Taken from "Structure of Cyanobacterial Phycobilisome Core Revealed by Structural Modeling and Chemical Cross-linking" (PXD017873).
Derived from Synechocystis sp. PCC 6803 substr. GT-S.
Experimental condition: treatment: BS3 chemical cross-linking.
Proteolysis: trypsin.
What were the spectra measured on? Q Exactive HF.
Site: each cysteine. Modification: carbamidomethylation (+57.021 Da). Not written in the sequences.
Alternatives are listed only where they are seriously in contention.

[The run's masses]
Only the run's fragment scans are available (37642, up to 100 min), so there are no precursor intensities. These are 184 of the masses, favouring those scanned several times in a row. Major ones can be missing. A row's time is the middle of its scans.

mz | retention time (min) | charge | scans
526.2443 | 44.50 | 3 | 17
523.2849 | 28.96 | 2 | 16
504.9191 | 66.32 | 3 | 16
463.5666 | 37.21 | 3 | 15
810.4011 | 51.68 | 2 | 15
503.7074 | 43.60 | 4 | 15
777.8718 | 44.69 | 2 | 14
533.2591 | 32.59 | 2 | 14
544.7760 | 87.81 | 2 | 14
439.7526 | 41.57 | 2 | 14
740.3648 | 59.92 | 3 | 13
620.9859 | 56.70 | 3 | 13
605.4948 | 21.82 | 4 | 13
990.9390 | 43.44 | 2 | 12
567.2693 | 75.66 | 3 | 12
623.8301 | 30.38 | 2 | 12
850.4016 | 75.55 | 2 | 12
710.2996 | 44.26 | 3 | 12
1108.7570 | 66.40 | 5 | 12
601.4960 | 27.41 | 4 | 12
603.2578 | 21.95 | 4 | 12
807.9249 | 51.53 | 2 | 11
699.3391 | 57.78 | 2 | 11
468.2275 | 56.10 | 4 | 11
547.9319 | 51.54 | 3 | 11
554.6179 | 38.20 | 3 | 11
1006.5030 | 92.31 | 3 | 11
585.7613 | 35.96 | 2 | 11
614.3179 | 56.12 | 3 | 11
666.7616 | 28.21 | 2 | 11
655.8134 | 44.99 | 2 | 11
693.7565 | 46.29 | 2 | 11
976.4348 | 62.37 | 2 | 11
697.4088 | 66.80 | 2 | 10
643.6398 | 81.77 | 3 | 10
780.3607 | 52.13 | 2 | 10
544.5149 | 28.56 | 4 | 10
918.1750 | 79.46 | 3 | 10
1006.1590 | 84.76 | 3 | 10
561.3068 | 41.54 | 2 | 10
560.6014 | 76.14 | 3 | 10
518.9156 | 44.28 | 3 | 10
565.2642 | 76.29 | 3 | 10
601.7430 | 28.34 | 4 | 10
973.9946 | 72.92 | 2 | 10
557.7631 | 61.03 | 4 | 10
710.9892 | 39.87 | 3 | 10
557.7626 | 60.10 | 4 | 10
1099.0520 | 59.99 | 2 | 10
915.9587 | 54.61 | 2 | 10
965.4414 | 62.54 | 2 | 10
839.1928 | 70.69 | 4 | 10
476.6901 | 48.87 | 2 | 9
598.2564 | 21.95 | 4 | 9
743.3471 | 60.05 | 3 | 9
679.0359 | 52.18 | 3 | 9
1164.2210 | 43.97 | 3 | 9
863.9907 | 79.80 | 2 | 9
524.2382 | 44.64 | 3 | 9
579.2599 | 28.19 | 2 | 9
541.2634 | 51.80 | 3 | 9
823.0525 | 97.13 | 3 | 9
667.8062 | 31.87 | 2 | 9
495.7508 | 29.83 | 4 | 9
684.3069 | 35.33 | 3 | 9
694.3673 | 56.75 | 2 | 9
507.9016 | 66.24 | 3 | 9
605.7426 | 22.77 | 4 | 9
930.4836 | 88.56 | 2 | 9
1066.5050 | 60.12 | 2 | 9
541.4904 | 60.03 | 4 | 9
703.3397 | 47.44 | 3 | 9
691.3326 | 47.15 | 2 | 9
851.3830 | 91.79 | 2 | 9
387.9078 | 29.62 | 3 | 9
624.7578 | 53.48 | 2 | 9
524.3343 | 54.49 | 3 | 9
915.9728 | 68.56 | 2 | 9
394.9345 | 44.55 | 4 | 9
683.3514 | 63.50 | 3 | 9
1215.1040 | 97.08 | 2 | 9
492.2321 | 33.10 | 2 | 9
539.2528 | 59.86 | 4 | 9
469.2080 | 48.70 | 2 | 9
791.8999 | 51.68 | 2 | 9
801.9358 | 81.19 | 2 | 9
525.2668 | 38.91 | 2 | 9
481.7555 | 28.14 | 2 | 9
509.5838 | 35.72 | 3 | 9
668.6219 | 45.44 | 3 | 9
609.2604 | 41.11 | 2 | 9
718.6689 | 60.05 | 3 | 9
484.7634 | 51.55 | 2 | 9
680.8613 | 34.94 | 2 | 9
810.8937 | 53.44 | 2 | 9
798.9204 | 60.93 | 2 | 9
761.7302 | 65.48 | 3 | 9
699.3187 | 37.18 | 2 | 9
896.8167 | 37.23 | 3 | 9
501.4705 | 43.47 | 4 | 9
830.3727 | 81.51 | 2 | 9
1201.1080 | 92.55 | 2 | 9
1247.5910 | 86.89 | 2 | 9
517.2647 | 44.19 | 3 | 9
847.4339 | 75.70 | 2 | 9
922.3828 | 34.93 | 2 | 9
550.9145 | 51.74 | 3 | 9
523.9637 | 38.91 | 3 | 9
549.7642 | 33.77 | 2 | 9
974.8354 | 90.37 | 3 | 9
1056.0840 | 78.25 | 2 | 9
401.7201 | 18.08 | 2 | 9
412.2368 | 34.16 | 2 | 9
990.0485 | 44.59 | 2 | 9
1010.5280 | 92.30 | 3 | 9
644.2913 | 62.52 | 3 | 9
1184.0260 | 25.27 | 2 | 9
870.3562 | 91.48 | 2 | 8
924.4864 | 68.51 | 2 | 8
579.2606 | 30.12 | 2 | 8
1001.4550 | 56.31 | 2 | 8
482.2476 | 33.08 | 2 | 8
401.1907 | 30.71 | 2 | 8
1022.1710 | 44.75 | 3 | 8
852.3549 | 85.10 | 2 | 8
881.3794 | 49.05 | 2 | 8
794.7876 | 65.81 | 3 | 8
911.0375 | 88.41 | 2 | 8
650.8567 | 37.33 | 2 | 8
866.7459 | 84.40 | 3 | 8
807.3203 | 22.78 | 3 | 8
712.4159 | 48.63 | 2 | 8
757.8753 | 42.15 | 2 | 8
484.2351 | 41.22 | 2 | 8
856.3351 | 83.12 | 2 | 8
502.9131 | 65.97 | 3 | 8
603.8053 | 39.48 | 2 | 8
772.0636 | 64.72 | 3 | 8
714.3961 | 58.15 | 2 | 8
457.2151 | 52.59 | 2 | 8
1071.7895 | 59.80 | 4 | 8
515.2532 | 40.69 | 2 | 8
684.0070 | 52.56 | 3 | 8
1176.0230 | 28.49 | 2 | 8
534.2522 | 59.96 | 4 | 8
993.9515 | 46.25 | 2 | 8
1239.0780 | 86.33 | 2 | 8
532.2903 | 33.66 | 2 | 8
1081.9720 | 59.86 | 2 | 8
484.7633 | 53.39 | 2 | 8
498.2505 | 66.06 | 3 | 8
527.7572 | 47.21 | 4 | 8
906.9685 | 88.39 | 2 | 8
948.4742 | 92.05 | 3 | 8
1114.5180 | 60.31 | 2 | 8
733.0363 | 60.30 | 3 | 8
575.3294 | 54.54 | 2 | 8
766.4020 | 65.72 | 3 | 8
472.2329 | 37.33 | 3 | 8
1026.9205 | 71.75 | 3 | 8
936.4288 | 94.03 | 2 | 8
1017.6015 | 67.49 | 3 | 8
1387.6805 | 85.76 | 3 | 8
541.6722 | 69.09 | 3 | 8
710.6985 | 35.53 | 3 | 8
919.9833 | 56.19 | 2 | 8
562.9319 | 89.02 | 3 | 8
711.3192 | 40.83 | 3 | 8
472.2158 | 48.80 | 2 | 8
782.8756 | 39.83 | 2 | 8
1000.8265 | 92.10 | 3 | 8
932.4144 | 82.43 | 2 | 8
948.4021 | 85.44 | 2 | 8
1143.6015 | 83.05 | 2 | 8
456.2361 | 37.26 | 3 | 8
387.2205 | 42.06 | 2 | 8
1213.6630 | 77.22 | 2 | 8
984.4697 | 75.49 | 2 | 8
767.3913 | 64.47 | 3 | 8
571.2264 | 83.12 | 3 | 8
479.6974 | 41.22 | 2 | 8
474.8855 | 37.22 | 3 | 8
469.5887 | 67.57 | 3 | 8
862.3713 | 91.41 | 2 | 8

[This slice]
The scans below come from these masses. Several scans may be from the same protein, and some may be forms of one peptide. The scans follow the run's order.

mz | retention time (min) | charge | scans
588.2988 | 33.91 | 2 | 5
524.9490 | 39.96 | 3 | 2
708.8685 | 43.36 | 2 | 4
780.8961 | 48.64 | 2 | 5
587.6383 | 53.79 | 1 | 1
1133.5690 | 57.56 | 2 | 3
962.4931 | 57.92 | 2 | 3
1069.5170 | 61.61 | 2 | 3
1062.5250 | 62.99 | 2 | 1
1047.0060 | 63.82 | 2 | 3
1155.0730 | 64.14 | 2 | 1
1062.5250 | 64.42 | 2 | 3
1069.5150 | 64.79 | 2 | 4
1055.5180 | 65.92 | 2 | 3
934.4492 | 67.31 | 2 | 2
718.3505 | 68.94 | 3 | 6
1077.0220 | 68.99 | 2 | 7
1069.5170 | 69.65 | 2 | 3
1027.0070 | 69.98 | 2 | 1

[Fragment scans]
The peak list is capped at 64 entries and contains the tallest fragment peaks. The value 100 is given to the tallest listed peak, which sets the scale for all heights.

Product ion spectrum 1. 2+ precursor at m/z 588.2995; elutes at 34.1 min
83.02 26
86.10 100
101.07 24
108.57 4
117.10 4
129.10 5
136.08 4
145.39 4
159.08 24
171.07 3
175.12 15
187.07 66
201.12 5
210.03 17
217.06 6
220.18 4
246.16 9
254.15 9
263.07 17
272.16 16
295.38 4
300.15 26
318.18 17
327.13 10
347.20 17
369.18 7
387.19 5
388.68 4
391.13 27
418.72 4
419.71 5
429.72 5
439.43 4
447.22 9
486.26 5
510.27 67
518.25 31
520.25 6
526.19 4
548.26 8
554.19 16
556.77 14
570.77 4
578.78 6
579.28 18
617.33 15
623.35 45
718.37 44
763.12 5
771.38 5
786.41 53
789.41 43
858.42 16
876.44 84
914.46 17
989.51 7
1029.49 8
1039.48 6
Labelled peaks:
318.18 y3+ +GNK
447.22 y4+ +E
518.25 y5+ +A
617.33 y6+ +V
718.37 y7+ +T
789.41 y8+ +A
876.44 y9+ +S
989.51 y10+ +L
187.07 b2+ +DA
300.15 b3+ +L
387.19 b4+ +S
858.42 b9+
1029.49 b11+ +GN
129.10 y1-H2O+
429.72 y9-H2O++
486.26 y10-H2O++
369.18 b4-H2O+
159.08 a2+
272.16 a3+
201.12 int LS
86.10 imm(L/I)
ID: DALSATVAEGNK (0.99)
From: C-phycocyanin beta subunit (cpcB, Q54714)

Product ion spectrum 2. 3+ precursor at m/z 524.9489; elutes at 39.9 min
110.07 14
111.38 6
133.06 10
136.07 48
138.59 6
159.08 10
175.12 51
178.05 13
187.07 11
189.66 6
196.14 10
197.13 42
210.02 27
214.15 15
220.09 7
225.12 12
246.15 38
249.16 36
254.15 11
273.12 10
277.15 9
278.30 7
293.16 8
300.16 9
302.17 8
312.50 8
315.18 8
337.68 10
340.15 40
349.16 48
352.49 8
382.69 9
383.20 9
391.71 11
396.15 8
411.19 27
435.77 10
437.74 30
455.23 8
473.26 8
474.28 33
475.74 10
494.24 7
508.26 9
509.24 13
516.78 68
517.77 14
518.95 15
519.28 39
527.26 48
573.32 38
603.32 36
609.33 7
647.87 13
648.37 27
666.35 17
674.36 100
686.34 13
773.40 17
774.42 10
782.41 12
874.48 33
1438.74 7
Labelled peaks:
175.12 y1+ +R
474.28 y4+ +GNK
603.32 y5+ +E
302.17 y5++
674.36 y6+ +A
337.68 y6++
874.48 y8+ +TV
437.74 y8++
473.26 y9++ +A
516.78 y10++ +S
573.32 y11++ +L
666.35 y13++ +DA
293.16 y5-H2O++
508.26 y10-NH3++
225.12 b2-NH3+
340.15 b3-NH3+
411.19 b4-NH3+
782.41 b8-H2O+
214.15 a2+
518.95 p-H2O+++
519.28 p-NH3+++
159.08 int SA
187.07 int DA
300.16 int LDA
ID: QLDALSATVAEGNKR (0.99)
From: C-phycocyanin beta subunit (cpcB, Q54714)

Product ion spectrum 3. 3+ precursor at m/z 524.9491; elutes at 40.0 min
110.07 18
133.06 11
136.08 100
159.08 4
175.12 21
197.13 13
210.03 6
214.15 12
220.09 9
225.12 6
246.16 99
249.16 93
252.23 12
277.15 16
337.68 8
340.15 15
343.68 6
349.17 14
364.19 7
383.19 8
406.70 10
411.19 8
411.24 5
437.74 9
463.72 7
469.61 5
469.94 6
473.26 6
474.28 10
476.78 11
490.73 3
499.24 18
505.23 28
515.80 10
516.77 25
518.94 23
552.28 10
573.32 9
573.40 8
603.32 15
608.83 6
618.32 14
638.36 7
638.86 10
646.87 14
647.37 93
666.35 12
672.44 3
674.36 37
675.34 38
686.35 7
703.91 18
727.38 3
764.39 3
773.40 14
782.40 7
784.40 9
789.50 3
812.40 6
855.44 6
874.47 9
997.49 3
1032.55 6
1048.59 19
Same precursor as scan 2 and at about the same time. Shared peaks include scan 2's y6+, y6++, y8+, y8++, y9++, y10++, y11++ and y13++.
Labelled peaks:
175.12 y1+ +R
474.28 y4+ +GNK
603.32 y5+ +E
674.36 y6+ +A
337.68 y6++
874.47 y8+ +TV
437.74 y8++
473.26 y9++ +A
1032.55 y10+ +S
516.77 y10++
573.32 y11++ +L
608.83 y12++ +A
666.35 y13++ +D
225.12 b2-NH3+
340.15 b3-NH3+
411.19 b4-NH3+
782.40 b8-H2O+
214.15 a2+
518.94 p-H2O+++
ID: QLDALSATVAEGNKR (0.99)
From: C-phycocyanin beta subunit (cpcB, Q54714)

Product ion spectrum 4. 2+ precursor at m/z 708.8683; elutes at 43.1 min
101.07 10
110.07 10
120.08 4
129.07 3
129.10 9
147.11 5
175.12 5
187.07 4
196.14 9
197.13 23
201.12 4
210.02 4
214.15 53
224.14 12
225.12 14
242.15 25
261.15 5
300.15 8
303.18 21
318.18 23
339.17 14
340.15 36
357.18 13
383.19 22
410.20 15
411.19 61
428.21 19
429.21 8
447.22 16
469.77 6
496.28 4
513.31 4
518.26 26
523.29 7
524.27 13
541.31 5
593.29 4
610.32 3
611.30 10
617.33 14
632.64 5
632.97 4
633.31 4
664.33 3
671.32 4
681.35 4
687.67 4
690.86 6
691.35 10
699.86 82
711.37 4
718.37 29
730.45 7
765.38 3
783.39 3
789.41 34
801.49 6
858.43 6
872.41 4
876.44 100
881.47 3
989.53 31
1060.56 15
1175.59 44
Relative to scan 2, the neutral mass is about 156.10 Da lighter. Moved by the same mass: scan 2's y4+ to 318.18 (y3+ here), y5+ to 447.22 (y4+ here), y6+ to 518.26 (y5+ here), y8+ to 718.37 (y7+ here).
Labelled peaks:
147.11 y1+ +K
261.15 y2+ +N
318.18 y3+ +G
447.22 y4+ +E
518.26 y5+ +A
617.33 y6+ +V
718.37 y7+ +T
789.41 y8+ +A
876.44 y9+ +S
989.53 y10+ +L
1060.56 y11+ +A
1175.59 y12+ +D
242.15 b2+ +QL
357.18 b3+ +D
428.21 b4+ +A
129.10 y1-H2O+
429.21 y4-H2O+
858.43 y9-H2O+
224.14 b2-H2O+
225.12 b2-NH3+
339.17 b3-H2O+
340.15 b3-NH3+
410.20 b4-H2O+
411.19 b4-NH3+
523.29 b5-H2O+
524.27 b5-NH3+
610.32 b6-H2O+
611.30 b6-NH3+
681.35 b7-H2O+
783.39 b8-NH3+
881.47 b9-H2O+
101.07 a1+
214.15 a2+
699.86 p-H2O++
187.07 int DA
201.12 int LS
300.15 int LDA
ID: QLDALSATVAEGNK (0.99)
From: C-phycocyanin beta subunit (cpcB, Q54714)

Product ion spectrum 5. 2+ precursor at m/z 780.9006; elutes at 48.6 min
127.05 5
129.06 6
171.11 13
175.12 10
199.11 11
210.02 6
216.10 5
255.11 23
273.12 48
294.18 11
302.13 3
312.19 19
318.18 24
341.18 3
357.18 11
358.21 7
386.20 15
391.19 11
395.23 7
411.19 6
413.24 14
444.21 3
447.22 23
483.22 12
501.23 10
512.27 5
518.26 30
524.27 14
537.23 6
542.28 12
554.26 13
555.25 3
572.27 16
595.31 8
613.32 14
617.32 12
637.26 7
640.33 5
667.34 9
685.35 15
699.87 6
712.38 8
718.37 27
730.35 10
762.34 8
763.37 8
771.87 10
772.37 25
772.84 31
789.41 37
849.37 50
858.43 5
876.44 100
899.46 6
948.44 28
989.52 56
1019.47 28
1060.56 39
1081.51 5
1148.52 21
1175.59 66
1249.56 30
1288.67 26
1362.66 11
Against scan 4, the neutral mass is about 144.06 Da heavier. The peaks in common include that scan's y5+, y6+, y7+, y8+, y9+, y10+, y11+ and y12+. Moved by the same mass: that scan's b2+ to 386.20 (b4+ here), b3+ to 501.23 (b5+ here), b4+ to 572.27 (b6+ here).
Labelled peaks:
318.18 y3+ +GNK
447.22 y4+ +E
518.26 y5+ +A
617.32 y6+ +V
718.37 y7+ +T
789.41 y8+ +A
876.44 y9+ +S
989.52 y10+ +L
1060.56 y11+ +A
1175.59 y12+ +D
1288.67 y13+ +L
273.12 b3+ +GSQ
386.20 b4+ +L
501.23 b5+ +D
572.27 b6+ +A
685.35 b7+ +L
858.43 y9-H2O+
699.87 y14-H2O++
127.05 b2-H2O+
255.11 b3-H2O+
483.22 b5-H2O+
554.26 b6-H2O+
667.34 b7-H2O+
358.21 a4+
171.11 int VA
216.10 int SQ
357.18 int QLD
413.24 int LDAL
444.21 int SQLD
ID: GSQLDALSATVAEGNK (0.90)
From: C-phycocyanin beta subunit (cpcB, Q54714)

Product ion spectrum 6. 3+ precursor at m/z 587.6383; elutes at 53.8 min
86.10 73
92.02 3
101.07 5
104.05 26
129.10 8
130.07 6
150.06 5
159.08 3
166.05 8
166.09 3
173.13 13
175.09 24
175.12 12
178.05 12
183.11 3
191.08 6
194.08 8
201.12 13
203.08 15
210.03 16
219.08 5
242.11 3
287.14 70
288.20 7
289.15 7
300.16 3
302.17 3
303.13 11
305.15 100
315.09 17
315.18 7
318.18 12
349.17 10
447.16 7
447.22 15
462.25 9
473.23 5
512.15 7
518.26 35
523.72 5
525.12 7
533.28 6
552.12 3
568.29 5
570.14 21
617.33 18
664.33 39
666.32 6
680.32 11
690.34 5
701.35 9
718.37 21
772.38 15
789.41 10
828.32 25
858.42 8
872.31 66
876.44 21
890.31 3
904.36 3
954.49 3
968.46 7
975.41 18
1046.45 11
Against scan 5, this peptide measures about 200.11 Da heavier. Shared peaks include that scan's y3+, y4+, y5+, y6+, y7+, y8+ and y9+. Shifted by that mass: scan 5's b3+ to 473.23 (b5+ here), b5+ to 701.35 (b7+ here), b6+ to 772.38 (b8+ here).
Labelled peaks:
318.18 y3+ +GNK
447.22 y4+ +E
518.26 y5+ +A
617.33 y6+ +V
718.37 y7+ +T
789.41 y8+ +A
876.44 y9+ +S
201.12 b2+ +LS
473.23 b5+ +GSQ
701.35 b7+ +LD
772.38 b8+ +A
129.10 y1-H2O+
300.16 y6-H2O++
183.11 b2-H2O+
954.49 b10-H2O+
173.13 a2+
86.10 imm(L/I)
101.07 imm(Q)
ID: LSGSQLDALSATVAEGNK (0.99)
From: C-phycocyanin beta subunit (cpcB, Q54714)

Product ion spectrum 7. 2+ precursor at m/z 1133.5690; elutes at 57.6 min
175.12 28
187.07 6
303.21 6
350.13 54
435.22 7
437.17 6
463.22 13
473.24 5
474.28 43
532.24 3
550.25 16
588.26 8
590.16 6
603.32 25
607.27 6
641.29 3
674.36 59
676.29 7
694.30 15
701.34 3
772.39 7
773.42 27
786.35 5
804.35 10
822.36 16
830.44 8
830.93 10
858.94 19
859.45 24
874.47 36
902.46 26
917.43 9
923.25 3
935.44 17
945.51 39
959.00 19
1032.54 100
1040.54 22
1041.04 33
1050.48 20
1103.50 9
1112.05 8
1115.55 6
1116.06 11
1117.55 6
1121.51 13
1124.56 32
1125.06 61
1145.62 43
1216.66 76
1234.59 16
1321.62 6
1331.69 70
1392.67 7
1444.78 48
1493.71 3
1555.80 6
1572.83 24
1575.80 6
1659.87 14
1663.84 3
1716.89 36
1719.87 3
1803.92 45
Compared with scan 3, the neutral mass is about 693.30 Da heavier. The peaks in common include that scan's y1+, y4+, y5+, y6+, y8+ and y10+.
Labelled peaks:
175.12 y1+ +R
303.21 y2+ +K
474.28 y4+ +GN
603.32 y5+ +E
674.36 y6+ +A
773.42 y7+ +V
874.47 y8+ +T
945.51 y9+ +A
1032.54 y10+ +S
1145.62 y11+ +L
1216.66 y12+ +A
1331.69 y13+ +D
1444.78 y14+ +L
1572.83 y15+ +Q
1659.87 y16+ +S
830.44 y16++
1716.89 y17+ +G
858.94 y17++
1803.92 y18+ +S
902.46 y18++
959.00 y19++ +L
1040.54 y20++ +Y
187.07 b2+ +GE
350.13 b3+ +Y
463.22 b4+ +L
550.25 b5+ +S
607.27 b6+ +G
694.30 b7+ +S
822.36 b8+ +Q
935.44 b9+ +L
1050.48 b10+ +D
1121.51 b11+ +A
1234.59 b12+ +L
1321.62 b13+ +S
1392.67 b14+ +A
1493.71 b15+ +T
1555.80 y15-NH3+
532.24 b5-H2O+
676.29 b7-H2O+
804.35 b8-H2O+
917.43 b9-H2O+
1103.50 b11-H2O+
435.22 a4+
1124.56 p-H2O++
1125.06 p-NH3++
830.93 y16++ iso1
859.45 y17++ iso1
1041.04 y20++ iso1
ID: GEYLSGSQLDALSATVAEGNKR (0.99)
From: C-phycocyanin beta subunit (cpcB, Q54714)

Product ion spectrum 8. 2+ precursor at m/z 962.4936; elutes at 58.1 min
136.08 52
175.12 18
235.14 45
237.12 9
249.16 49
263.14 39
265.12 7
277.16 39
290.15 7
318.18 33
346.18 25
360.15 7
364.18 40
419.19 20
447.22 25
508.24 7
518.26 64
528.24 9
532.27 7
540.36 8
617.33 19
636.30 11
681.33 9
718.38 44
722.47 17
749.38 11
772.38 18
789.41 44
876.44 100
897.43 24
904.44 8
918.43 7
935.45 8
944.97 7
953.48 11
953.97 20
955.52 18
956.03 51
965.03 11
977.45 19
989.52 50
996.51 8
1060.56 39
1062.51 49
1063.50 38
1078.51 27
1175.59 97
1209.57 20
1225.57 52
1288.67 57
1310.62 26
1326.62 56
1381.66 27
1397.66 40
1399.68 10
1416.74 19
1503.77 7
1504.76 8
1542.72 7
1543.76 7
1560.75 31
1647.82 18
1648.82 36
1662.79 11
Relative to scan 6, this peptide measures about 163.08 Da heavier. The peaks in common include that scan's y3+, y4+, y5+, y6+, y7+, y8+ and y9+. Moved by the same mass: that scan's b5+ to 636.30 (b6+ here), b8+ to 935.45 (b9+ here).
Labelled peaks:
318.18 y3+ +GNK
447.22 y4+ +E
518.26 y5+ +A
617.33 y6+ +V
718.38 y7+ +T
789.41 y8+ +A
876.44 y9+ +S
989.52 y10+ +L
1060.56 y11+ +A
1175.59 y12+ +D
1288.67 y13+ +L
1416.74 y14+ +Q
1503.77 y15+ +S
1647.82 y17+ +SG
277.16 b2+ +YL
364.18 b3+ +S
508.24 b5+ +GS
636.30 b6+ +Q
749.38 b7+ +L
935.45 b9+ +DA
772.38 y8-NH3+
1543.76 y16-NH3+
346.18 b3-H2O+
918.43 b9-NH3+
249.16 a2+
953.48 p-H2O++
953.97 p-NH3++
360.15 int SGSQ
136.08 imm(Y)
1504.76 y15+ iso1
ID: YLSGSQLDALSATVAEGNK (0.90)
From: C-phycocyanin beta subunit (cpcB, Q54714)

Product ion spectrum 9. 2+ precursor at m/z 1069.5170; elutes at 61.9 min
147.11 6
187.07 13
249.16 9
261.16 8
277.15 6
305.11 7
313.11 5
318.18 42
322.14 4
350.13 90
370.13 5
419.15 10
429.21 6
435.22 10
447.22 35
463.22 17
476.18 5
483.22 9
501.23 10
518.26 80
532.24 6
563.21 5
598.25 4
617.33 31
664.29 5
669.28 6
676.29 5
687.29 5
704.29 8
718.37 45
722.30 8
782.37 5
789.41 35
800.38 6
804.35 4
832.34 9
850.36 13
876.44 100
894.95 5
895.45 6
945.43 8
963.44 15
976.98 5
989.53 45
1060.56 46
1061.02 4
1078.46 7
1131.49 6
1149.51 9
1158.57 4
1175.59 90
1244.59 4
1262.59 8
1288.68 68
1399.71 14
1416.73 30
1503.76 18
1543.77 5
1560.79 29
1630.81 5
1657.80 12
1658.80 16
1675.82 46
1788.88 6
Against scan 7, this peptide measures about 128.10 Da lighter. Shared peaks include scan 7's b2+, b3+ and b4+. Moved by the same mass, divided by the ion's charge: that scan's y18+ to 1675.82 (y17+ here), y19++ to 894.95 (y18++ here).
Labelled peaks:
147.11 y1+ +K
261.16 y2+ +N
318.18 y3+ +G
447.22 y4+ +E
518.26 y5+ +A
617.33 y6+ +V
718.37 y7+ +T
789.41 y8+ +A
876.44 y9+ +S
989.53 y10+ +L
1060.56 y11+ +A
1175.59 y12+ +D
1288.68 y13+ +L
1416.73 y14+ +Q
1503.76 y15+ +S
1560.79 y16+ +G
1675.82 y17+ +S[Formyl]
1788.88 y18+ +L
894.95 y18++
187.07 b2+ +GE
350.13 b3+ +Y
463.22 b4+ +L
722.30 b7+ +S[Formyl]GS
850.36 b8+ +Q
963.44 b9+ +L
1078.46 b10+ +D
1149.51 b11+ +A
1262.59 b12+ +L
429.21 y4-H2O+
501.23 y5-NH3+
1158.57 y12-NH3+
1399.71 y14-NH3+
1543.77 y16-NH3+
1657.80 y17-H2O+
704.29 b7-H2O+
832.34 b8-H2O+
945.43 b9-H2O+
1131.49 b11-H2O+
1244.59 b12-H2O+
322.14 a3+
435.22 a4+
249.16 int YL-CO
277.15 int YL
895.45 y18++ iso1
1658.80 y17-H2O+ iso1
ID: GEYLS[Formyl]GSQLDALSATVAEGNK (0.90)
From: C-phycocyanin beta subunit (cpcB, Q54714)

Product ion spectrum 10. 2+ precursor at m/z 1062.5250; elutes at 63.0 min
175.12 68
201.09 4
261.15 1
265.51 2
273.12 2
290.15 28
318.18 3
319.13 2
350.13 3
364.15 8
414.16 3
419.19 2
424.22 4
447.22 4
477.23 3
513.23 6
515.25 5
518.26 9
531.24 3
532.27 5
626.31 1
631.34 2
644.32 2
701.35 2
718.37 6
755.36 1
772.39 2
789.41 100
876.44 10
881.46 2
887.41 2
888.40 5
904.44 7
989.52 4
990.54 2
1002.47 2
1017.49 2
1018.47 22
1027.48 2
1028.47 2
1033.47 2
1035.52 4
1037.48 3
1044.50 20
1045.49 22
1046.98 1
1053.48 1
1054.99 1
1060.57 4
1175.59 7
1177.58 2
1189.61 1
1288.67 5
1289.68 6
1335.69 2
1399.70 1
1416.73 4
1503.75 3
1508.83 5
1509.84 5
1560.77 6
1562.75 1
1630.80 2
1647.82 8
Relative to scan 9, the neutral mass is about 13.98 Da lighter. Shared peaks include scan 9's y9+, y10+, y11+, y12+, y13+, y14+, y15+ and y16+.
Labelled peaks:
261.15 y2+ +NK
318.18 y3+ +G
447.22 y4+ +E
518.26 y5+ +A
718.37 y7+ +TV
789.41 y8+ +A
876.44 y9+ +S
989.52 y10+ +L
1060.57 y11+ +A
1175.59 y12+ +D
1288.67 y13+ +L
1416.73 y14+ +Q
1503.75 y15+ +S
1560.77 y16+ +G
1647.82 y17+ +S
201.09 b2+ +GE[Methyl]
364.15 b3+ +Y
477.23 b4+ +L
701.35 y7-NH3+
772.39 y8-NH3+
1399.70 y14-NH3+
1630.80 y17-NH3+
273.12 int GSQ
1289.68 y13+ iso1
ID: GE[Methyl]YLSGSQLDALSATVAEGNK (0.90)
From: C-phycocyanin beta subunit (cpcB, Q54714)

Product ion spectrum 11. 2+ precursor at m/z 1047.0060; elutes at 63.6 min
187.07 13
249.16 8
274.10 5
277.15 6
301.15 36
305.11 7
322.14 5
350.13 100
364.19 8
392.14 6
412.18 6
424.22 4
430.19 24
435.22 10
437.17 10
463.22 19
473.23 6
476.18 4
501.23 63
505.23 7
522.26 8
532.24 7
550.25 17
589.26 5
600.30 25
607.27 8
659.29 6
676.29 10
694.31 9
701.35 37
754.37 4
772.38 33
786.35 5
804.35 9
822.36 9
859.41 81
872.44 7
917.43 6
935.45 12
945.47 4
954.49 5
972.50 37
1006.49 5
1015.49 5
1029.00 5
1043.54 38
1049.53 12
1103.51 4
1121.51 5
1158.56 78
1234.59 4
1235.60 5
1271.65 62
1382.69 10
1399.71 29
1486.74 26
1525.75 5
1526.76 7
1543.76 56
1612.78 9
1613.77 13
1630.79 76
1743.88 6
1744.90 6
Relative to scan 9, this peptide measures about 45.02 Da lighter. Shared peaks include that scan's b2+, b3+ and b4+. Shifted by that mass, divided by the ion's charge: scan 9's y17+ to 1630.79, y18+ to 1743.88, y18++ to 872.44.
Labelled peaks:
301.15 y3+ +GN[Ammonia-loss]K
430.19 y4+ +E
501.23 y5+ +A
600.30 y6+ +V
701.35 y7+ +T
772.38 y8+ +A
859.41 y9+ +S
972.50 y10+ +L
1043.54 y11+ +A
1158.56 y12+ +D
1271.65 y13+ +L
1399.71 y14+ +Q
1486.74 y15+ +S
1543.76 y16+ +G
1630.79 y17+ +S
1743.88 y18+ +L
872.44 y18++
187.07 b2+ +GE
350.13 b3+ +Y
463.22 b4+ +L
550.25 b5+ +S
607.27 b6+ +G
694.31 b7+ +S
822.36 b8+ +Q
935.45 b9+ +L
1121.51 b11+ +DA
1234.59 b12+ +L
412.18 y4-H2O+
754.37 y8-H2O+
954.49 y10-H2O+
1382.69 y14-NH3+
1525.75 y16-H2O+
1612.78 y17-H2O+
1613.77 y17-NH3+
532.24 b5-H2O+
589.26 b6-H2O+
676.29 b7-H2O+
804.35 b8-H2O+
917.43 b9-H2O+
1103.51 b11-H2O+
322.14 a3+
435.22 a4+
522.26 a5+
249.16 int YL-CO
277.15 int YL
364.19 int YLS
1235.60 b12+ iso1
1526.76 y16-H2O+ iso1
ID: GEYLSGSQLDALSATVAEGN[Ammonia-loss]K (0.75)
From: C-phycocyanin beta subunit (cpcB, Q54714), if the peptide is right

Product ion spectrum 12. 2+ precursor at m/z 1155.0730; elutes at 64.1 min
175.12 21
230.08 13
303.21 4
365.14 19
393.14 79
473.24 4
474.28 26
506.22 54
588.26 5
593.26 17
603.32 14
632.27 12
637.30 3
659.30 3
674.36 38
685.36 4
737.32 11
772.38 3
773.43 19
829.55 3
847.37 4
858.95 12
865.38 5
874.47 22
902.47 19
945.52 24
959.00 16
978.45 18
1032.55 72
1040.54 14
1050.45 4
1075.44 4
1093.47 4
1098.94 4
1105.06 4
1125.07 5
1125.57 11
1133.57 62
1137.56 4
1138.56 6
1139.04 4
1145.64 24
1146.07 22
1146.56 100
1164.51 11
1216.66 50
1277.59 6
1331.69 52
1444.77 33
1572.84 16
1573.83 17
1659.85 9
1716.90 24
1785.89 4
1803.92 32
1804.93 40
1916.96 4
Compared with scan 7, the neutral mass is about 43.01 Da heavier. Shared peaks include scan 7's y15+, y16+, y17+, y17++, y18+, y18++, y19++ and y20++. Shifted by that mass: scan 7's b2+ to 230.08, b3+ to 393.14, b4+ to 506.22, b5+ to 593.26, b7+ to 737.32.
Labelled peaks:
175.12 y1+ +R
303.21 y2+ +K
474.28 y4+ +GN
603.32 y5+ +E
674.36 y6+ +A
773.43 y7+ +V
874.47 y8+ +T
945.52 y9+ +A
1032.55 y10+ +S
1145.64 y11+ +L
1216.66 y12+ +A
1331.69 y13+ +D
1444.77 y14+ +L
1572.84 y15+ +Q
1659.85 y16+ +S
1716.90 y17+ +G
858.95 y17++
1803.92 y18+ +S
902.47 y18++
959.00 y19++ +L
1040.54 y20++ +Y
1105.06 y21++ +E
230.08 b2+ +[Carbamyl]-GE
393.14 b3+ +Y
506.22 b4+ +L
593.26 b5+ +S
737.32 b7+ +GS
865.38 b8+ +Q
978.45 b9+ +L
1093.47 b10+ +D
1164.51 b11+ +A
1277.59 b12+ +L
632.27 b6-H2O+
847.37 b8-H2O+
365.14 a3+
1146.07 p-H2O++
1146.56 p-NH3++
1573.83 y15+ iso1
1804.93 y18+ iso1
ID: [Carbamyl]-GEYLSGSQLDALSATVAEGNKR (0.90)
From: C-phycocyanin beta subunit (cpcB, Q54714)

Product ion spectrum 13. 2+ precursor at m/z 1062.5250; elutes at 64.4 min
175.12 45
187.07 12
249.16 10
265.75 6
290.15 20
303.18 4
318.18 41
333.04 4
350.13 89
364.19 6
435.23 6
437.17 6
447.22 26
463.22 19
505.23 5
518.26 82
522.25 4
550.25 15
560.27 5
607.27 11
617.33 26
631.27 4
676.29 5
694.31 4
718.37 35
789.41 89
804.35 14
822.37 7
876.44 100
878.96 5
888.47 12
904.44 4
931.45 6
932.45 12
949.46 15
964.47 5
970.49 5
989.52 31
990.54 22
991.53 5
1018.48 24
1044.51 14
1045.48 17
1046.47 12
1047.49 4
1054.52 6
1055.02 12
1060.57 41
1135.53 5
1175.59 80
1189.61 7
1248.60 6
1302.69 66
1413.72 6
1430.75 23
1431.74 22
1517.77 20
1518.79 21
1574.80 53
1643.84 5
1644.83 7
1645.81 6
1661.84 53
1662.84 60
Labelled peaks: nothing assigned
ID: none found

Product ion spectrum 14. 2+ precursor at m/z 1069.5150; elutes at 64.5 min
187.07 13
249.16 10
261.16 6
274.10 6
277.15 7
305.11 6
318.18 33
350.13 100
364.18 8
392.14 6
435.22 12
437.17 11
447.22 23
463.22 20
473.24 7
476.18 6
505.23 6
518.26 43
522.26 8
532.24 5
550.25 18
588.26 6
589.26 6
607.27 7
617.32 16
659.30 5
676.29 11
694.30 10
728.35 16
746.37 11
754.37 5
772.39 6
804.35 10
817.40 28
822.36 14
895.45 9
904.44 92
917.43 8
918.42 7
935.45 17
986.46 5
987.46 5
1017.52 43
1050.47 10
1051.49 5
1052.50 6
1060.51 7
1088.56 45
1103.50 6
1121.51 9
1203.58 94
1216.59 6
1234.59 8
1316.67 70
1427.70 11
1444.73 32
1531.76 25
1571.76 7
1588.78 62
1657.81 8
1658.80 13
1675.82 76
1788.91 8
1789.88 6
Same precursor as scan 9, but 3 min later. A modification may sit on another residue here, which would move the fragments between the two sites. The peaks in common include scan 9's b4+, y2+, y3+, y4+, y5+, y6+, y17+ and y18+.
Labelled peaks:
261.16 y2+ +NK
318.18 y3+ +G
447.22 y4+ +E
518.26 y5+ +A
617.32 y6+ +V
746.37 y7+ +T[Formyl]
817.40 y8+ +A
904.44 y9+ +S
1017.52 y10+ +L
1088.56 y11+ +A
1203.58 y12+ +D
1316.67 y13+ +L
1444.73 y14+ +Q
1531.76 y15+ +S
1588.78 y16+ +G
1675.82 y17+ +S
1788.91 y18+ +L
187.07 b2+ +GE
350.13 b3+ +Y
463.22 b4+ +L
550.25 b5+ +S
607.27 b6+ +G
694.30 b7+ +S
822.36 b8+ +Q
935.45 b9+ +L
1050.47 b10+ +D
1121.51 b11+ +A
1234.59 b12+ +L
728.35 y7-H2O+
1427.70 y14-NH3+
1571.76 y16-NH3+
1657.81 y17-H2O+
1658.80 y17-NH3+
532.24 b5-H2O+
589.26 b6-H2O+
676.29 b7-H2O+
804.35 b8-H2O+
917.43 b9-H2O+
918.42 b9-NH3+
1103.50 b11-H2O+
1216.59 b12-H2O+
435.22 a4+
522.26 a5+
1060.51 p-H2O++
249.16 int YL-CO
277.15 int YL
364.18 int YLS
ID: GEYLSGSQLDALSAT[Formyl]VAEGNK (0.90)
From: C-phycocyanin beta subunit (cpcB, Q54714)

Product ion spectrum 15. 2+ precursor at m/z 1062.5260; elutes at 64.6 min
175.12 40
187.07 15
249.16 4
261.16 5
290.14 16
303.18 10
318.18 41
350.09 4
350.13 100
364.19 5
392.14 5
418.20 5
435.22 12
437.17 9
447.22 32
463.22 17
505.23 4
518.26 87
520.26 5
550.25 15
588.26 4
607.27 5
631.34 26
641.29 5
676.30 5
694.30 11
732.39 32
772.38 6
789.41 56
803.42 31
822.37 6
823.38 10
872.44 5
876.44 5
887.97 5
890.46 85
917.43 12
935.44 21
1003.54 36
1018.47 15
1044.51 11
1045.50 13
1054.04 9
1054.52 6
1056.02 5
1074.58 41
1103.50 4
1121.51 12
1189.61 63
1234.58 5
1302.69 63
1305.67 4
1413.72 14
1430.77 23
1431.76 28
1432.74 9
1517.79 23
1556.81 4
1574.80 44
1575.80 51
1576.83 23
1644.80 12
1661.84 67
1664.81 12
Labelled peaks: nothing assigned
ID: no confident match

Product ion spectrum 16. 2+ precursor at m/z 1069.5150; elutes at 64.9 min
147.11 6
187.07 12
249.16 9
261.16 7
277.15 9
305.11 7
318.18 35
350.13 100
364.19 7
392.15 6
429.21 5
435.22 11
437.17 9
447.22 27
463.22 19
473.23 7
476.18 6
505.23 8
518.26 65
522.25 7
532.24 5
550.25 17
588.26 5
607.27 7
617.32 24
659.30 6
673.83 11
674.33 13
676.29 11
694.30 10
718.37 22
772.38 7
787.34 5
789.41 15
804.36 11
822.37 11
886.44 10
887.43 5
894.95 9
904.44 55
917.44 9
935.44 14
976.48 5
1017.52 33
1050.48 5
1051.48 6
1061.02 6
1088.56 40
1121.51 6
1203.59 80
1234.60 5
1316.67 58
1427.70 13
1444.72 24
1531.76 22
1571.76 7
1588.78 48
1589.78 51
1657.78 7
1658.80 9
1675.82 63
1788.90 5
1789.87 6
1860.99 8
Same precursor as scan 14 and at about the same time. A modification may sit on another residue here, which would move the fragments between the two sites. Shared peaks include that scan's y11+, y12+, y13+, y14+, y15+, y16+, y17+ and y18+.
Labelled peaks:
147.11 y1+ +K
261.16 y2+ +N
318.18 y3+ +G
447.22 y4+ +E
518.26 y5+ +A
617.32 y6+ +V
718.37 y7+ +T
789.41 y8+ +A
904.44 y9+ +S[Formyl]
1017.52 y10+ +L
1088.56 y11+ +A
1203.59 y12+ +D
1316.67 y13+ +L
1444.72 y14+ +Q
1531.76 y15+ +S
1588.78 y16+ +G
1675.82 y17+ +S
1788.90 y18+ +L
894.95 y18++
976.48 y19++ +Y
187.07 b2+ +GE
350.13 b3+ +Y
463.22 b4+ +L
550.25 b5+ +S
607.27 b6+ +G
694.30 b7+ +S
822.37 b8+ +Q
935.44 b9+ +L
1050.48 b10+ +D
1121.51 b11+ +A
1234.60 b12+ +L
429.21 y4-H2O+
772.38 y8-NH3+
1427.70 y14-NH3+
1571.76 y16-NH3+
1658.80 y17-NH3+
532.24 b5-H2O+
676.29 b7-H2O+
804.36 b8-H2O+
917.44 b9-H2O+
435.22 a4+
522.25 a5+
249.16 int YL-CO
277.15 int YL
364.19 int YLS
1051.48 b10+ iso1
1589.78 y16+ iso1
ID: GEYLSGSQLDALS[Formyl]ATVAEGNK (0.90)
From: C-phycocyanin beta subunit (cpcB, Q54714)

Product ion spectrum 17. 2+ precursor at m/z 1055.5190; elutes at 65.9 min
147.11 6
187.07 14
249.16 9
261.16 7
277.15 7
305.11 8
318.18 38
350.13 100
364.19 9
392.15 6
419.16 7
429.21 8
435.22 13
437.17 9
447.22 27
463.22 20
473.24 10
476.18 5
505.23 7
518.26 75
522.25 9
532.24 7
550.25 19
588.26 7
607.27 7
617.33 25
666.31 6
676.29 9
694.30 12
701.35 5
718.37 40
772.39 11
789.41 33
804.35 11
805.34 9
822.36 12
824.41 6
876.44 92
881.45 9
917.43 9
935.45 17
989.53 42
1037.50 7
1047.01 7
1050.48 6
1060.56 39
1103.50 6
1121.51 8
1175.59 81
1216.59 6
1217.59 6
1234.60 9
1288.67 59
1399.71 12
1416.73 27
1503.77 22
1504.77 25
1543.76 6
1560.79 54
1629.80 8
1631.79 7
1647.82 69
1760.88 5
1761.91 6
Against scan 10, this peptide measures about 14.01 Da lighter. Shared peaks include that scan's y10+, y11+, y12+, y13+, y14+, y15+, y16+ and y17+. Shifted by that mass: that scan's b2+ to 187.07, b3+ to 350.13, b4+ to 463.22.
Labelled peaks:
147.11 y1+ +K
261.16 y2+ +N
318.18 y3+ +G
447.22 y4+ +E
518.26 y5+ +A
617.33 y6+ +V
718.37 y7+ +T
789.41 y8+ +A
876.44 y9+ +S
989.53 y10+ +L
1060.56 y11+ +A
1175.59 y12+ +D
1288.67 y13+ +L
1416.73 y14+ +Q
1503.77 y15+ +S
1560.79 y16+ +G
1647.82 y17+ +S
824.41 y17++
187.07 b2+ +GE
350.13 b3+ +Y
463.22 b4+ +L
550.25 b5+ +S
607.27 b6+ +G
694.30 b7+ +S
822.36 b8+ +Q
935.45 b9+ +L
1050.48 b10+ +D
1121.51 b11+ +A
1234.60 b12+ +L
429.21 y4-H2O+
701.35 y7-NH3+
772.39 y8-NH3+
1399.71 y14-NH3+
1543.76 y16-NH3+
1629.80 y17-H2O+
532.24 b5-H2O+
676.29 b7-H2O+
804.35 b8-H2O+
917.43 b9-H2O+
1103.50 b11-H2O+
1216.59 b12-H2O+
435.22 a4+
522.25 a5+
666.31 a7+
1047.01 p-NH3++
249.16 int YL-CO
277.15 int YL
364.19 int YLS
1217.59 b12-H2O+ iso1
1504.77 y15+ iso1
ID: GEYLSGSQLDALSATVAEGNK (0.99)
From: C-phycocyanin beta subunit (cpcB, Q54714)

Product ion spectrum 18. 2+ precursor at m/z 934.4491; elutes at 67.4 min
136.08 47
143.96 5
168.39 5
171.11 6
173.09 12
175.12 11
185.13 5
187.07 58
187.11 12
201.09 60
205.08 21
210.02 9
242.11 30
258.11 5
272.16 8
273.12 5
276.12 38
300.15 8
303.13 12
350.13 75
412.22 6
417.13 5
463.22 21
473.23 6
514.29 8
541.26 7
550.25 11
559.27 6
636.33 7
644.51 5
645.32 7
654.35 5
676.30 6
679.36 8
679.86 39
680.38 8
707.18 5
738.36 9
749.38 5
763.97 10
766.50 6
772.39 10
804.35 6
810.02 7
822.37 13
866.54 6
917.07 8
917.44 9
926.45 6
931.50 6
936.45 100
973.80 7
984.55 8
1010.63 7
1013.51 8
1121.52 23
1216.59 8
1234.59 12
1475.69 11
Relative to scan 17, this peptide measures about 242.14 Da lighter. Shared peaks include that scan's b2+, b3+, b4+, b5+, b8+, b11+ and b12+. Moved by the same mass: scan 17's y4+ to 205.08 (y2+ here), y5+ to 276.12 (y3+ here).
Labelled peaks:
205.08 y2+ +EG
276.12 y3+ +A
187.07 b2+ +GE
350.13 b3+ +Y
463.22 b4+ +L
550.25 b5+ +S
822.37 b8+ +GSQ
1121.52 b11+ +LDA
1234.59 b12+ +L
258.11 y3-H2O+
676.30 b7-H2O+
804.35 b8-H2O+
917.44 b9-H2O+
1216.59 b12-H2O+
1475.69 b15-H2O+
171.11 int VA
173.09 int AT
185.13 int AL
201.09 int AE
272.16 int ALS
273.12 int GSQ
300.15 int LDA
136.08 imm(Y)
ID: GEYLSGSQLDALSATVAEG (0.99)
From: C-phycocyanin beta subunit (cpcB, Q54714)

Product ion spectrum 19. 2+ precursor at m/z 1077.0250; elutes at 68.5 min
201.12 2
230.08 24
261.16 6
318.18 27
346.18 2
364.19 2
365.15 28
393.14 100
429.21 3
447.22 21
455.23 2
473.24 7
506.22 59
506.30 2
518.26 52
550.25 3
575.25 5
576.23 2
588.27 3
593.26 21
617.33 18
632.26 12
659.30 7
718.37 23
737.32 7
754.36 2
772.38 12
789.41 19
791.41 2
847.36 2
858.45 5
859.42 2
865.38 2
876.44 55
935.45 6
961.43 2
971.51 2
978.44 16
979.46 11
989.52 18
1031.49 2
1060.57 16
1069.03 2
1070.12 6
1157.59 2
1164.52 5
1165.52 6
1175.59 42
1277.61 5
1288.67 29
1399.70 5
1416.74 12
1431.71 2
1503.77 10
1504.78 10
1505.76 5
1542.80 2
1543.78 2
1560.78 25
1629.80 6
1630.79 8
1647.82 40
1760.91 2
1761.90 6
Relative to scan 17, this peptide measures about 43.01 Da heavier. The peaks in common include that scan's y10+, y11+, y12+, y13+, y14+, y15+, y16+ and y17+. Shifted by that mass: that scan's b2+ to 230.08, b3+ to 393.14, b4+ to 506.22, b5+ to 593.26, b7+ to 737.32.
Labelled peaks:
261.16 y2+ +NK
318.18 y3+ +G
447.22 y4+ +E
518.26 y5+ +A
617.33 y6+ +V
718.37 y7+ +T
789.41 y8+ +A
876.44 y9+ +S
989.52 y10+ +L
1060.57 y11+ +A
1175.59 y12+ +D
1288.67 y13+ +L
1416.74 y14+ +Q
1503.77 y15+ +S
1560.78 y16+ +G
1647.82 y17+ +S
1760.91 y18+ +L
230.08 b2+ +[Carbamyl]-GE
393.14 b3+ +Y
506.22 b4+ +L
593.26 b5+ +S
737.32 b7+ +GS
978.44 b9+ +QL
1164.52 b11+ +DA
1277.61 b12+ +L
429.21 y4-H2O+
772.38 y8-NH3+
859.42 y9-NH3+
971.51 y10-H2O+
1399.70 y14-NH3+
1629.80 y17-H2O+
1630.79 y17-NH3+
575.25 b5-H2O+
632.26 b6-H2O+
847.36 b8-H2O+
961.43 b9-NH3+
365.15 a3+
201.12 int LS
346.18 int YLS-H2O
364.19 int YLS
1165.52 b11+ iso1
1504.78 y15+ iso1
ID: [Carbamyl]-GEYLSGSQLDALSATVAEGNK (0.85)
From: C-phycocyanin beta subunit (cpcB, Q54714)

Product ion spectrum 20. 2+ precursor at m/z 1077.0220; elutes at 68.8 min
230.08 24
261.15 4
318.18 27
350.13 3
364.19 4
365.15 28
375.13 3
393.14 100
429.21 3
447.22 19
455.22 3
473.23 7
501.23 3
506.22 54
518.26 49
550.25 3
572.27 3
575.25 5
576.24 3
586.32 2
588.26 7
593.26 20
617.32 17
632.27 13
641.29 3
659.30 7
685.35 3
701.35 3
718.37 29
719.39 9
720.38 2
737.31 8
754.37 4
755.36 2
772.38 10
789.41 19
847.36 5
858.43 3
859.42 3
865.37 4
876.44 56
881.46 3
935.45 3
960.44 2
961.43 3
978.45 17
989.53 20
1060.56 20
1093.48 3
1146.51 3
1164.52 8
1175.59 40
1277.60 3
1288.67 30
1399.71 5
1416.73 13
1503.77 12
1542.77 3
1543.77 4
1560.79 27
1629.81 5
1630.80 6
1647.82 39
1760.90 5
The same precursor as scan 19 and at about the same time. Shared peaks include that scan's y11+, y12+, y13+, y14+, y15+, y16+, y17+ and y18+.
Labelled peaks:
261.15 y2+ +NK
318.18 y3+ +G
447.22 y4+ +E
518.26 y5+ +A
617.32 y6+ +V
718.37 y7+ +T
789.41 y8+ +A
876.44 y9+ +S
989.53 y10+ +L
1060.56 y11+ +A
1175.59 y12+ +D
1288.67 y13+ +L
1416.73 y14+ +Q
1503.77 y15+ +S
1560.79 y16+ +G
1647.82 y17+ +S
1760.90 y18+ +L
230.08 b2+ +[Carbamyl]-GE
393.14 b3+ +Y
506.22 b4+ +L
593.26 b5+ +S
737.31 b7+ +GS
865.37 b8+ +Q
978.45 b9+ +L
1093.48 b10+ +D
1164.52 b11+ +A
1277.60 b12+ +L
429.21 y4-H2O+
501.23 y5-NH3+
701.35 y7-NH3+
772.38 y8-NH3+
858.43 y9-H2O+
859.42 y9-NH3+
1399.71 y14-NH3+
1542.77 y16-H2O+
1629.81 y17-H2O+
375.13 b3-H2O+
575.25 b5-H2O+
632.27 b6-H2O+
847.36 b8-H2O+
960.44 b9-H2O+
961.43 b9-NH3+
1146.51 b11-H2O+
365.15 a3+
364.19 int YLS
1543.77 y16-H2O+ iso1
1630.80 y17-H2O+ iso1
ID: [Carbamyl]-GEYLSGSQLDALSATVAEGNK (0.80)
From: C-phycocyanin beta subunit (cpcB, Q54714), if the peptide is right

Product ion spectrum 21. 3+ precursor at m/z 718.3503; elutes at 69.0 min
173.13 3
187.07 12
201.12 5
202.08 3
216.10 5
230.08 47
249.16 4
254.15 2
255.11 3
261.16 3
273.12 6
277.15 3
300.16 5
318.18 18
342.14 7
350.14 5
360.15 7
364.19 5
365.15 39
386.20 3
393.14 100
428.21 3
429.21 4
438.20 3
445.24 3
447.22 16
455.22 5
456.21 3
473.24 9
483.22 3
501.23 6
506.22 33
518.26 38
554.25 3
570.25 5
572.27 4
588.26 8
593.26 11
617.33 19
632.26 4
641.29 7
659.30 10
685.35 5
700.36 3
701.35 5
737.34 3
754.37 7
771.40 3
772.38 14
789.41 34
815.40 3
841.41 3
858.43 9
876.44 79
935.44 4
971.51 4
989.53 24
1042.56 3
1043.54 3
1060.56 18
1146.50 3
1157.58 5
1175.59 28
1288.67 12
Same neutral mass as scan 19, in a different charge state. Recurring here: scan 19's y5+, y6+, y8+, y9+, y10+, y11+, y12+ and y13+.
Labelled peaks:
261.16 y2+ +NK
318.18 y3+ +G
447.22 y4+ +E
518.26 y5+ +A
617.33 y6+ +V
789.41 y8+ +AT
876.44 y9+ +S
989.53 y10+ +L
1060.56 y11+ +A
1175.59 y12+ +D
1288.67 y13+ +L
230.08 b2+ +[Carbamyl]-GE
393.14 b3+ +Y
506.22 b4+ +L
593.26 b5+ +S
429.21 y4-H2O+
501.23 y5-NH3+
700.36 y7-H2O+
701.35 y7-NH3+
771.40 y8-H2O+
772.38 y8-NH3+
386.20 y8-H2O++
858.43 y9-H2O+
971.51 y10-H2O+
1043.54 y11-NH3+
1157.58 y12-H2O+
632.26 b6-H2O+
1146.50 b11-H2O+
202.08 a2+
365.15 a3+
173.13 int LS-CO
187.07 int DA
201.12 int LS
216.10 int SQ
249.16 int YL-CO
255.11 int GSQ-H2O
273.12 int GSQ
277.15 int YL
300.16 int LDA
360.15 int SGSQ
364.19 int YLS
428.21 int QLDA
ID: [Carbamyl]-GEYLSGSQLDALSATVAEGNK (0.90)
From: C-phycocyanin beta subunit (cpcB, Q54714)

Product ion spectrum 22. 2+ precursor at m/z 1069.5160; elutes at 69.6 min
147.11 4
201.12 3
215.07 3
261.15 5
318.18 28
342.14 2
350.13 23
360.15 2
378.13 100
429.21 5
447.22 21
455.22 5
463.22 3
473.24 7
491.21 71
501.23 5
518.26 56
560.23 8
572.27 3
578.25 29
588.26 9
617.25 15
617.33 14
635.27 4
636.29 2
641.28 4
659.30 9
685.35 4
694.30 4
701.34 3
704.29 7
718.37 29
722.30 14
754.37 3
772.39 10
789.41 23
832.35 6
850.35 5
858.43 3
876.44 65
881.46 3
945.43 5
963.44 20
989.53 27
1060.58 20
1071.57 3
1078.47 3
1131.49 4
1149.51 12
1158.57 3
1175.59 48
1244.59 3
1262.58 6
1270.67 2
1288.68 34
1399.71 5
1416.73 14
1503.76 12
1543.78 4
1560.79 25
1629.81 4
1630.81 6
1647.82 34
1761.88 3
The same precursor as scan 9, but 8 min later. A modification may sit on another residue here, which would move the fragments between the two sites. The peaks in common include scan 9's y8+, y9+, y10+, y12+, y13+, y14+, y15+ and y16+.
Labelled peaks:
147.11 y1+ +K
261.15 y2+ +N
318.18 y3+ +G
447.22 y4+ +E
518.26 y5+ +A
617.33 y6+ +V
718.37 y7+ +T
789.41 y8+ +A
876.44 y9+ +S
989.53 y10+ +L
1175.59 y12+ +DA
1288.68 y13+ +L
1416.73 y14+ +Q
1503.76 y15+ +S
1560.79 y16+ +G
1647.82 y17+ +S
215.07 b2+ +[Formyl]-GE
378.13 b3+ +Y
491.21 b4+ +L
578.25 b5+ +S
635.27 b6+ +G
722.30 b7+ +S
850.35 b8+ +Q
963.44 b9+ +L
1078.47 b10+ +D
1149.51 b11+ +A
1262.58 b12+ +L
429.21 y4-H2O+
501.23 y5-NH3+
701.34 y7-NH3+
772.39 y8-NH3+
858.43 y9-H2O+
1158.57 y12-NH3+
1270.67 y13-H2O+
1399.71 y14-NH3+
1629.81 y17-H2O+
560.23 b5-H2O+
617.25 b6-H2O+
704.29 b7-H2O+
832.35 b8-H2O+
945.43 b9-H2O+
1131.49 b11-H2O+
1244.59 b12-H2O+
350.13 a3+
463.22 a4+
694.30 a7+
201.12 int LS
360.15 int SGSQ
1630.81 y17-H2O+ iso1
ID: [Formyl]-GEYLSGSQLDALSATVAEGNK (0.80)
From: C-phycocyanin beta subunit (cpcB, Q54714), if the peptide is right

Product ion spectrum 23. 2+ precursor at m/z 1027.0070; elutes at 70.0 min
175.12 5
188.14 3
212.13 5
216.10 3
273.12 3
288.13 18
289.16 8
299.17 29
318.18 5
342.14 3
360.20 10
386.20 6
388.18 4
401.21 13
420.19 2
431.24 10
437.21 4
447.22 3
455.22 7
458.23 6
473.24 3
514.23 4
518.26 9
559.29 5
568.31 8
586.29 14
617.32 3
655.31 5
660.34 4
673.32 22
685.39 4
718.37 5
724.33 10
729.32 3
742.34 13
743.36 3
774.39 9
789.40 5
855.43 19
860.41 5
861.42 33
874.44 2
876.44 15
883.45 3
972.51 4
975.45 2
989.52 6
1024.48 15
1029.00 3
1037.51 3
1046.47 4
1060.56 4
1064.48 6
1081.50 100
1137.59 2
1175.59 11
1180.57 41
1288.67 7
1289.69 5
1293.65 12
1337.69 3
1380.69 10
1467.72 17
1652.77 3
Relative to scan 17, the neutral mass is about 57.02 Da lighter. Recurring here: that scan's y6+, y7+, y8+, y9+, y10+, y11+, y12+ and y13+. Shifted by that mass: scan 17's b11+ to 1064.48 (b10+ here).
Labelled peaks:
318.18 y3+ +GNK
447.22 y4+ +E
518.26 y5+ +A
617.32 y6+ +V
718.37 y7+ +T
789.40 y8+ +A
876.44 y9+ +S
989.52 y10+ +L
1060.56 y11+ +A
1175.59 y12+ +D
1288.67 y13+ +L
1064.48 b10+
972.51 y10-NH3+
388.18 b3-H2O+
860.41 b8-H2O+
975.45 b9-H2O+
1046.47 b10-H2O+
ID: EYLSGSQLDALSATVAEGNK (0.99)
From: C-phycocyanin beta subunit (cpcB, Q54714)

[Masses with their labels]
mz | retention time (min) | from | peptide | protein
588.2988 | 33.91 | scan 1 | DALSATVAEGNK | cpcB
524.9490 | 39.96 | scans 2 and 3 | QLDALSATVAEGNKR | cpcB
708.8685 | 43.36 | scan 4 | QLDALSATVAEGNK | cpcB
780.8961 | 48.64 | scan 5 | GSQLDALSATVAEGNK | cpcB
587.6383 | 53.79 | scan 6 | LSGSQLDALSATVAEGNK | cpcB
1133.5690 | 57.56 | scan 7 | GEYLSGSQLDALSATVAEGNKR | cpcB
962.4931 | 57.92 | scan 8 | YLSGSQLDALSATVAEGNK | cpcB
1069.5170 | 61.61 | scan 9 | GEYLS[Formyl]GSQLDALSATVAEGNK | cpcB
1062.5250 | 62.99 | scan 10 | GE[Methyl]YLSGSQLDALSATVAEGNK | cpcB
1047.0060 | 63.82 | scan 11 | GEYLSGSQLDALSATVAEGN[Ammonia-loss]K (uncertain) | cpcB, if the peptide is right
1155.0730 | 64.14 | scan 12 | [Carbamyl]-GEYLSGSQLDALSATVAEGNKR | cpcB
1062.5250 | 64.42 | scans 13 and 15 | unassigned | -
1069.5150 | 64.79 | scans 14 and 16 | GEYLSGSQLDALS[Formyl]ATVAEGNK | cpcB
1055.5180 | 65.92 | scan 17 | GEYLSGSQLDALSATVAEGNK | cpcB
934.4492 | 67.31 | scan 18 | GEYLSGSQLDALSATVAEG | cpcB
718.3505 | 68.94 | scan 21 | [Carbamyl]-GEYLSGSQLDALSATVAEGNK | cpcB
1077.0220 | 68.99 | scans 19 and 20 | [Carbamyl]-GEYLSGSQLDALSATVAEGNK | cpcB
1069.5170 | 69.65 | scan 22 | [Formyl]-GEYLSGSQLDALSATVAEGNK (uncertain) | cpcB, if the peptide is right
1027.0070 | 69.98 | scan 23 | EYLSGSQLDALSATVAEGNK | cpcB

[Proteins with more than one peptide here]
- Scans 1, 2, 3, 4, 5, 6, 7, 8, 9, 10, 12, 14, 16, 17, 18, 19, 21 and 23: 10 peptides of C-phycocyanin beta subunit (cpcB, Q54714). These scans cover residues 16-37 of its 172 residues. Scans 11, 20 and 22 may belong here too.